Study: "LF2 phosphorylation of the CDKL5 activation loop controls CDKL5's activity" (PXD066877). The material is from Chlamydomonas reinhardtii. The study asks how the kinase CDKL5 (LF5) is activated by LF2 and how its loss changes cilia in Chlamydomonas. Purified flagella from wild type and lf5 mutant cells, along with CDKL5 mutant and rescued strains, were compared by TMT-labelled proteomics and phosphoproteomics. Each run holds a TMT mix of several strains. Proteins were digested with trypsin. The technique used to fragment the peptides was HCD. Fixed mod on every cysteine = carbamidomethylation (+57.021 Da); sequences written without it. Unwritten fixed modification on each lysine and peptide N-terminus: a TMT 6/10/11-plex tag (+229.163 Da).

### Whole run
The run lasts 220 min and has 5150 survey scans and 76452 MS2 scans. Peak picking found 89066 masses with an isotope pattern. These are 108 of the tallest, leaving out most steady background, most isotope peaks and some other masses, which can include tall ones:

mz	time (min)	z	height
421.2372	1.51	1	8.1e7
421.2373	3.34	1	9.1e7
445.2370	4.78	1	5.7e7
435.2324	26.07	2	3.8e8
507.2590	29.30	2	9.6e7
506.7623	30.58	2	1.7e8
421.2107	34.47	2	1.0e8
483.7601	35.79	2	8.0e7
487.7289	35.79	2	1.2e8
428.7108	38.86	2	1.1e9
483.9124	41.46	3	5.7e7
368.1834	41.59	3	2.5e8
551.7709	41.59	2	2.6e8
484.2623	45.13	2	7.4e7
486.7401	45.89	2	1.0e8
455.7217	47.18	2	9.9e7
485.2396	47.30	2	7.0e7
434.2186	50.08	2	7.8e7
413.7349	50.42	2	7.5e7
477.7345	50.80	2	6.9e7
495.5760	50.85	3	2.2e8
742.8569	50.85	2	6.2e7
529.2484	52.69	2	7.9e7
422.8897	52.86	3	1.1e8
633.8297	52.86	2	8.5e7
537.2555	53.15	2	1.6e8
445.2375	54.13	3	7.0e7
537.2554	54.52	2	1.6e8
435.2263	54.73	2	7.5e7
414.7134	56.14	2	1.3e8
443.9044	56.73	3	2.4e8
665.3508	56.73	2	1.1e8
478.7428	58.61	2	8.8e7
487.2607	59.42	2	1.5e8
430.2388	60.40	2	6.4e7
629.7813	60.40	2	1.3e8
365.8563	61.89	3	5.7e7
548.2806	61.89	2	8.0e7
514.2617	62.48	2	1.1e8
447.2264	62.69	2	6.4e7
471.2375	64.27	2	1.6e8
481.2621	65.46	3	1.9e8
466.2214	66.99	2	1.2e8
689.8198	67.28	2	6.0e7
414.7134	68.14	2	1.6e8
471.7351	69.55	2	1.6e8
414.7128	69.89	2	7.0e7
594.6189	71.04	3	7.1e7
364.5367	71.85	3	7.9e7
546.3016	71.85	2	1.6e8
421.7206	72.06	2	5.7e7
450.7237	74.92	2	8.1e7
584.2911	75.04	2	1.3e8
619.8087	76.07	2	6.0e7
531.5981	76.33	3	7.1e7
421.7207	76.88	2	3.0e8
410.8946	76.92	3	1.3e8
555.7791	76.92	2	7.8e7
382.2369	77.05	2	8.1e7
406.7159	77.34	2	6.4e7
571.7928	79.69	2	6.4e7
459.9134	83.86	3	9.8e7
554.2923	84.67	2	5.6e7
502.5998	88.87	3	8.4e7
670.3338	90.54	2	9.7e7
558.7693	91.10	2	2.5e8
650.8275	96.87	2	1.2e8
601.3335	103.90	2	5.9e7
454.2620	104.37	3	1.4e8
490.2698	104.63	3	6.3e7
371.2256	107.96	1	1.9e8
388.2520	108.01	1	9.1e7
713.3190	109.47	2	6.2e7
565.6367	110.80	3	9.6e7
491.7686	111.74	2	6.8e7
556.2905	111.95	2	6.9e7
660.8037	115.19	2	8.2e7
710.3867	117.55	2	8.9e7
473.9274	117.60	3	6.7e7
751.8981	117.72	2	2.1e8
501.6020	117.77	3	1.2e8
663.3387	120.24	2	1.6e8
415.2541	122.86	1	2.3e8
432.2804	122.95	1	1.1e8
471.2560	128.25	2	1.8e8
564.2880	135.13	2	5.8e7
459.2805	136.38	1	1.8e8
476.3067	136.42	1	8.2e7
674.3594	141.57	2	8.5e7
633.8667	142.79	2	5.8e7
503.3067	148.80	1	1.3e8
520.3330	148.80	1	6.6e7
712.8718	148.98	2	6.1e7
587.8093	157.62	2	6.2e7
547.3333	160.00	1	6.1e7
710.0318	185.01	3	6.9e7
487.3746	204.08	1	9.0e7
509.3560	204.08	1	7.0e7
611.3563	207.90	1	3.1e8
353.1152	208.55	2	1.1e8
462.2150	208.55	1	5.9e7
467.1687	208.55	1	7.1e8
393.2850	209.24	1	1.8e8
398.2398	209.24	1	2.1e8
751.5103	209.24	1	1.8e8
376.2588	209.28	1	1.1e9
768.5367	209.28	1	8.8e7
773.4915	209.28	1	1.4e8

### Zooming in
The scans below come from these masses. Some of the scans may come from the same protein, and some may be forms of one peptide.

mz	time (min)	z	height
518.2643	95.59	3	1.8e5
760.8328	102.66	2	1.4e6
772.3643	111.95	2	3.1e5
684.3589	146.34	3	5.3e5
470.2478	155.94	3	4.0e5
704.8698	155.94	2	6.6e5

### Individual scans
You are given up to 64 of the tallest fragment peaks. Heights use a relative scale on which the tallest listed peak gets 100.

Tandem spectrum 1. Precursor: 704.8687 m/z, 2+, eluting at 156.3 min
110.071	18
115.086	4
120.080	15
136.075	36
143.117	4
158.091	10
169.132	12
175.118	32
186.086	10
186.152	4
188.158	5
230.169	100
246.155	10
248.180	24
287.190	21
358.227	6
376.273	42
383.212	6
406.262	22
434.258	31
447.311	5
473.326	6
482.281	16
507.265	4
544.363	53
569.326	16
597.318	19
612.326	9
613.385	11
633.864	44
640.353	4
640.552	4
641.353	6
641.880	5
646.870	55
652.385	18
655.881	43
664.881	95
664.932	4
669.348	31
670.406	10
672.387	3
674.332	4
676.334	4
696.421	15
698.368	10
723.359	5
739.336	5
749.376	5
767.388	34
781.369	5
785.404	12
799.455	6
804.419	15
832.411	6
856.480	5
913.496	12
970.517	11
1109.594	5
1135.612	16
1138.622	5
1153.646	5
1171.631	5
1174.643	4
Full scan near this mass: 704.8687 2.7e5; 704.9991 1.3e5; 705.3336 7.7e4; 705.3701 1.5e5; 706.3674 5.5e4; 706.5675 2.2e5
Suggested sequence: GFYTS[+79.9663]PAK
Match confidence: confident
Protein: Cilia-and flagella-associated protein 96 (CHLRE_03g146127v5, A8J2Y0)
Peak identities: intact tag = 230.169, y3 = 544.363, p-H3PO4^2 = 655.881, y1 = 376.273, Y immonium = 136.075, b5-H3PO4 = 767.388, b2 = 434.258, a2 = 406.262, b1 = 287.190, b3 = 597.318, a3 = 569.326, F immonium = 120.080, y4-H3PO4 = 613.385, b4 = 698.368, y2 = 447.311

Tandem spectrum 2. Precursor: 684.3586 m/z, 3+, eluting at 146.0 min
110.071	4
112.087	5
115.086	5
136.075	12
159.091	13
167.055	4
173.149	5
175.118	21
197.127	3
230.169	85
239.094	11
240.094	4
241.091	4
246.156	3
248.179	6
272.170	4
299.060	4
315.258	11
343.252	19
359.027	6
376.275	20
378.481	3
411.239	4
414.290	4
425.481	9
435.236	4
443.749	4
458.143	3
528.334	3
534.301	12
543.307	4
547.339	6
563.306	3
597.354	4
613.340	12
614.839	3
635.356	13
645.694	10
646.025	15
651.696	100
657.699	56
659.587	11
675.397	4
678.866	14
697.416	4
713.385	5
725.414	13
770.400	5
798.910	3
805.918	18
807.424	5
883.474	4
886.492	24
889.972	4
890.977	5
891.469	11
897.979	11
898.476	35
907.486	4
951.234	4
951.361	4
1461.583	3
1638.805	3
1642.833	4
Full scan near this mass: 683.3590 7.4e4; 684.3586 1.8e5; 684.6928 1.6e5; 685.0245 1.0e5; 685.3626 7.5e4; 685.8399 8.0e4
Suggested sequence: LANS[+79.9663]GAWRPNQGNK
Match confidence: confident
Protein: Cilia-and flagella-associated protein 96 (CHLRE_03g146127v5, A8J2Y0)
Peak identities: p-H3PO4^3 = 651.696, intact tag = 230.169, y6 = 886.492, y1 = 376.275, b1 = 343.252, y13-H3PO4^2 = 805.918, y10^2 = 678.866, b6-H3PO4 = 725.414, W immonium = 159.091, b8-H3PO4^2 = 534.301, a1 = 315.258, y3 = 547.339, R-NH3 immonium = 112.087, y11-H3PO4^2 = 713.385, y12-H3PO4^2 = 770.400, b4-H3PO4 = 597.354, y6^2 = 443.749, b2 = 414.290, y4 = 675.397, y6-NH3^2 = 435.236, b3 = 528.334, y8^2 = 614.839

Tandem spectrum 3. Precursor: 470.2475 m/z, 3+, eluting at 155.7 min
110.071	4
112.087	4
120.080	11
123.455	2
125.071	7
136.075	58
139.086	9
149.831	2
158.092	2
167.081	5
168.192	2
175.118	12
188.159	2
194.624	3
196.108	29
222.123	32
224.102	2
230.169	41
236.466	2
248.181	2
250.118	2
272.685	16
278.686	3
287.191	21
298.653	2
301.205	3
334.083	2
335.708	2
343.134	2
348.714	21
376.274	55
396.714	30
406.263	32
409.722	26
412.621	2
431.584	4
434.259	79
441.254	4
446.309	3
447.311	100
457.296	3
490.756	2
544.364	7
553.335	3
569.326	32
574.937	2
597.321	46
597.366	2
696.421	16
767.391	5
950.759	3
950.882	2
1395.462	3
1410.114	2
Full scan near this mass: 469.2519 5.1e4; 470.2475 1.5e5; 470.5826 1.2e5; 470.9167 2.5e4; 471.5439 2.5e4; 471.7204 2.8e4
Same neutral mass as scan 1, at another charge. The peaks in common include scan 1's b1, b2, b3, y1, y2 and y3.
Suggested sequence: GFYTS[+79.9663]PAK
Match confidence: leaning
Alternatives: GFYT[+79.9663]SPAK [doubtful]
These differ only in where the modification sits.
Protein: Cilia-and flagella-associated protein 96 (CHLRE_03g146127v5, A8J2Y0)
Peak identities, taking the likeliest candidate: y2 = 447.311, b2 = 434.259, Y immonium = 136.075, y1 = 376.274, b3 = 597.321, intact tag = 230.169, a3 = 569.326, a2 = 406.263, b1 = 287.191, y3^2 = 272.685, F immonium = 120.080, y3 = 544.364, b5-H3PO4 = 767.391

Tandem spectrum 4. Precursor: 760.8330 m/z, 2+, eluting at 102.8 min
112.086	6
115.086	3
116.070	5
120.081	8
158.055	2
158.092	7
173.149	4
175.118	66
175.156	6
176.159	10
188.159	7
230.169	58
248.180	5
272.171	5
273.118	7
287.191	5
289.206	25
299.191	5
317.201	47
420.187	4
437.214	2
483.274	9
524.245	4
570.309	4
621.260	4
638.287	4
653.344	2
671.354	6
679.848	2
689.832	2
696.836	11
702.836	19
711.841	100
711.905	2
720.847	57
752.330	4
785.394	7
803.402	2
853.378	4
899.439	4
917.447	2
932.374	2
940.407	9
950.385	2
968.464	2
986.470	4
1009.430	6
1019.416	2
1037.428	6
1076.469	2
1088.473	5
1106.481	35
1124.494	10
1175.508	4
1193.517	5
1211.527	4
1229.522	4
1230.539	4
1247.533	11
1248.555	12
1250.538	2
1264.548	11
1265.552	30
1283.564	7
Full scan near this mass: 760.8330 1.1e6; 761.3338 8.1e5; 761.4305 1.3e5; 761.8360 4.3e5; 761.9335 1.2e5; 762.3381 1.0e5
Suggested sequence: SPS[+79.9663]STNNSFDR
Match confidence: fairly confident
Alternatives: S[+79.9663]PSSTNNSFDR [doubtful]
These differ only in where the modification sits.
Protein: Uncharacterized protein (CHLRE_06g282900v5, A8J246)
Peak identities, taking the likeliest candidate: p-H3PO4^2 = 711.841, y1 = 175.118, intact tag = 230.169, b1 = 317.201, y10-H3PO4 = 1106.481, a1 = 289.206, b10-H3PO4 = 1248.555, y8 = 940.407, b3-H3PO4 = 483.274, F immonium = 120.081, y2-NH3 = 273.118, b6-H3PO4 = 785.394, y1-NH3 = 158.092, y9-H3PO4 = 1009.430, b5-H3PO4 = 671.354, R-NH3 immonium = 112.086, y7 = 853.378, y5-NH3 = 621.260, y4 = 524.245, y6 = 752.330, b7-H3PO4 = 899.439, y3-NH3 = 420.187, b4-H3PO4 = 570.309, y5 = 638.287, b8-H3PO4 = 986.470, y3 = 437.214

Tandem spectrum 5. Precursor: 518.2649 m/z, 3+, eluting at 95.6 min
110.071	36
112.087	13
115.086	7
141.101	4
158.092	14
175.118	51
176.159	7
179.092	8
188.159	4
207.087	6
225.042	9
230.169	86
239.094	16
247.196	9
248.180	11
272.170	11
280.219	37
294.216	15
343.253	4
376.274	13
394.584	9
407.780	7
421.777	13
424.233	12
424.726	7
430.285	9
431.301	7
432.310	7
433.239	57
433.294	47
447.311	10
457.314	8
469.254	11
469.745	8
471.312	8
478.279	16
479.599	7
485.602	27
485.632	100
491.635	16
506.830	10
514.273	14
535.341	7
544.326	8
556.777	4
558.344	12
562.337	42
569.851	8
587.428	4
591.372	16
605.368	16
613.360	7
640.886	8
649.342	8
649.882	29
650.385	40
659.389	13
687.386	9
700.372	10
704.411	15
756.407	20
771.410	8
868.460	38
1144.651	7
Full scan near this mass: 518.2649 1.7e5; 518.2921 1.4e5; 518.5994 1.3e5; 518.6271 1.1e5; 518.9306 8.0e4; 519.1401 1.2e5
Suggested sequence: LSQES[+79.9663]HEGK
Match confidence: confident
Protein: Uncharacterized protein (CHLRE_06g278221v5, A0A2K3DP79)
Peak identities: intact tag = 230.169, y2 = 433.294, y3 = 562.337, H immonium = 110.071, p-H3PO4^3 = 485.602, b5-H3PO4 = 756.407, y1 = 376.274, a4 = 659.389, b3 = 558.344, b4 = 687.386, b2 = 430.285, y3-H2O = 544.326, y8-H3PO4^2 = 556.777, b1 = 343.253

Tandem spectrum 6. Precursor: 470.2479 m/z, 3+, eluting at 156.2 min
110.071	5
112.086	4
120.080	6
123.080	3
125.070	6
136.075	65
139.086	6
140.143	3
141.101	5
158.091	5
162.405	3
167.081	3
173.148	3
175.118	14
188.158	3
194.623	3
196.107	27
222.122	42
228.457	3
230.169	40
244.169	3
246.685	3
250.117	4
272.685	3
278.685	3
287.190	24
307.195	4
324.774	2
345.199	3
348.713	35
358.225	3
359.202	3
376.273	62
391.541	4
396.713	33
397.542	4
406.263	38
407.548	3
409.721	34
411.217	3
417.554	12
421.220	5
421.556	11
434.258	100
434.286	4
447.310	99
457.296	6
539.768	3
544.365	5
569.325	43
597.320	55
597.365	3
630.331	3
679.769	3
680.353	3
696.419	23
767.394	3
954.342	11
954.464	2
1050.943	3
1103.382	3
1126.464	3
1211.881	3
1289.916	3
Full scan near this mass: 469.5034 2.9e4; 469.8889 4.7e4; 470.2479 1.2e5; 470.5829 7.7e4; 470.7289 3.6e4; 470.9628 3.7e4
Same neutral mass as scan 1, at another charge and at about the same time. Shared peaks include that scan's b1, b2, b3, y1, y2 and y3.
Suggested sequence: GFYTS[+79.9663]PAK
Match confidence: fairly confident
Protein: Cilia-and flagella-associated protein 96 (CHLRE_03g146127v5, A8J2Y0)
Peak identities: b2 = 434.258, y2 = 447.310, Y immonium = 136.075, y1 = 376.273, b3 = 597.320, a3 = 569.325, intact tag = 230.169, a2 = 406.263, b1 = 287.190, F immonium = 120.080, y3 = 544.365, y4-H3PO4^2 = 307.195, b5-H3PO4 = 767.394, b4-H2O = 680.353, y3^2 = 272.685

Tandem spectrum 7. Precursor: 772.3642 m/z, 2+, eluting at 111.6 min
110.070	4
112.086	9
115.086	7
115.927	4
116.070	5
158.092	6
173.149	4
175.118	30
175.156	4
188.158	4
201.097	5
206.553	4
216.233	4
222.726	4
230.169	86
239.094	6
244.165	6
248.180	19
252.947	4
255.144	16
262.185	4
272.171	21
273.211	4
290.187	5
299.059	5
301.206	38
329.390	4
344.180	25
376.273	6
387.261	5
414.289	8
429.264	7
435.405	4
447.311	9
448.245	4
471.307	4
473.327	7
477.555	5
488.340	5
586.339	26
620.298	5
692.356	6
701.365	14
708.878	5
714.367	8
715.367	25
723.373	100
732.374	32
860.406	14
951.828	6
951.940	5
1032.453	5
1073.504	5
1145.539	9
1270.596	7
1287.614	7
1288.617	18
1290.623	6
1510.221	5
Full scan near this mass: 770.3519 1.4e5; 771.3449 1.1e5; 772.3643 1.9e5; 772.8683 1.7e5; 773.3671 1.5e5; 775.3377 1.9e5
Suggested sequence: ALGDESTSTT[+79.9663]PR
Match confidence: tentative
Alternatives: ALGDES[+79.9663]TSTTPR [doubtful]; ALGDEST[+79.9663]STTPR [doubtful]; ALGDESTS[+79.9663]TTPR [doubtful]
These differ only in where the modification sits.
Protein: Methyltransferase domain-containing protein (CHLRE_17g699350v5, A0A2K3CNU8)
Peak identities, taking the likeliest candidate: p-H3PO4^2 = 723.373, intact tag = 230.169, b1 = 301.206, y1 = 175.118, b4 = 586.339, y2 = 272.171, y2-NH3 = 255.144, y8-H3PO4 = 860.406, R-NH3 immonium = 112.086, y11-H3PO4 = 1145.539, b2 = 414.289, y1-NH3 = 158.092, y10-H3PO4 = 1032.453, b3 = 471.307, a1 = 273.211

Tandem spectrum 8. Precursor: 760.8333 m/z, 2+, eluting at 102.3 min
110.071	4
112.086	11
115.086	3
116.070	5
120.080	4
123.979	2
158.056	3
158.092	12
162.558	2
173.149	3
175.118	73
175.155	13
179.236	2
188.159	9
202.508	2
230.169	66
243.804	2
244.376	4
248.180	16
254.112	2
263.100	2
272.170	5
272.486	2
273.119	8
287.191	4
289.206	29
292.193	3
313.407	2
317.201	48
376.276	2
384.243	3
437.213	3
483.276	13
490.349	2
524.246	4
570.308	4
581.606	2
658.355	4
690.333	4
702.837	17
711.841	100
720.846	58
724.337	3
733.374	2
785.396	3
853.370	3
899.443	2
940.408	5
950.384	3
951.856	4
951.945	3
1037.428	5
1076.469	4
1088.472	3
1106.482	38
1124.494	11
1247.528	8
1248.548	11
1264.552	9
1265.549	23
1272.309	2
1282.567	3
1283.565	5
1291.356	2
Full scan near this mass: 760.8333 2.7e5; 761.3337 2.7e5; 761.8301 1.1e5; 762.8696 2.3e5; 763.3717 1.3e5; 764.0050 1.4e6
Same precursor as scan 4. Shared peaks include that scan's b1, y1, y3, y4, y7 and y8.
Suggested sequence: SPS[+79.9663]STNNSFDR
Match confidence: fairly confident
Protein: Uncharacterized protein (CHLRE_06g282900v5, A8J246)
Peak identities: p-H3PO4^2 = 711.841, y1 = 175.118, intact tag = 230.169, b1 = 317.201, y10-H3PO4 = 1106.482, a1 = 289.206, b3-H3PO4 = 483.276, y1-NH3 = 158.092, R-NH3 immonium = 112.086, y2-NH3 = 273.119, y8 = 940.408, y4 = 524.246, F immonium = 120.080, b4-H3PO4 = 570.308, b6-H3PO4 = 785.396, y3 = 437.213, y7 = 853.370, internal-FD = 263.100, b7-H3PO4 = 899.443

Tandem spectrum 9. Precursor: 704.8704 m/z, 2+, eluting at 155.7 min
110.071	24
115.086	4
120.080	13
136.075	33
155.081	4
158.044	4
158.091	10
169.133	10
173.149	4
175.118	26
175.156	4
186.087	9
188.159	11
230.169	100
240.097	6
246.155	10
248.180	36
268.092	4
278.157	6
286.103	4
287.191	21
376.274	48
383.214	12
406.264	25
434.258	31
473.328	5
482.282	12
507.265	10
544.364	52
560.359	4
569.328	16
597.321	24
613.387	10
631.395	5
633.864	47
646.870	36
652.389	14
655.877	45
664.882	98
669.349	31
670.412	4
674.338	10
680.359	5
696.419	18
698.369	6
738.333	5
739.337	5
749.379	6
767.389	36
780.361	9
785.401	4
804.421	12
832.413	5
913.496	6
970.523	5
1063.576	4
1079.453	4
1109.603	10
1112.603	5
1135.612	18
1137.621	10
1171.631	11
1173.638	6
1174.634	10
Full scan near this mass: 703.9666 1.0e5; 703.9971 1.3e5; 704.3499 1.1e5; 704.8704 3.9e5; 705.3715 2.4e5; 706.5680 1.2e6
Same precursor as scan 1. Recurring here: scan 1's b1, b2, b3, b4, y1 and y3.
Suggested sequence: GFYTS[+79.9663]PAK
Match confidence: fairly confident
Alternatives: GFYT[+79.9663]SPAK [doubtful]
These differ only in where the modification sits.
Protein: Cilia-and flagella-associated protein 96 (CHLRE_03g146127v5, A8J2Y0)
Peak identities, taking the likeliest candidate: intact tag = 230.169, y3 = 544.364, y1 = 376.274, p-H3PO4^2 = 655.877, b5-H3PO4 = 767.389, Y immonium = 136.075, b2 = 434.258, a2 = 406.264, b3 = 597.321, b1 = 287.191, a3 = 569.328, F immonium = 120.080, y4-H3PO4 = 613.387, b4 = 698.369, b4-H2O = 680.359

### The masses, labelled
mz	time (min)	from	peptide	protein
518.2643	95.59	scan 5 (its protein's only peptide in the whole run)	LSQES[+79.9663]HEGK	Uncharacterized protein (A0A2K3DP79) (rests on one peptide)
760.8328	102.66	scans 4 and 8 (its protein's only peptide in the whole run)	SPS[+79.9663]STNNSFDR	Uncharacterized protein (A8J246) (rests on one peptide)
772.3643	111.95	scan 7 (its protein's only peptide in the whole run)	ALGDESTSTT[+79.9663]PR (site uncertain)	Methyltransferase domain-containing protein (A0A2K3CNU8) (rests on one peptide)
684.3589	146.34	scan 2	LANS[+79.9663]GAWRPNQGNK	Cilia-and flagella-associated protein 96 (A8J2Y0)
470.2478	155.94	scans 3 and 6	GFYTS[+79.9663]PAK	Cilia-and flagella-associated protein 96 (A8J2Y0)
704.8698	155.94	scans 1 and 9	GFYTS[+79.9663]PAK	Cilia-and flagella-associated protein 96 (A8J2Y0)

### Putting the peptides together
- Scans 1, 2, 3, 6 and 9: 2 peptides of Cilia-and flagella-associated protein 96 (CHLRE_03g146127v5, A8J2Y0). These scans cover residues 151-158 and 319-332 of its 345 residues.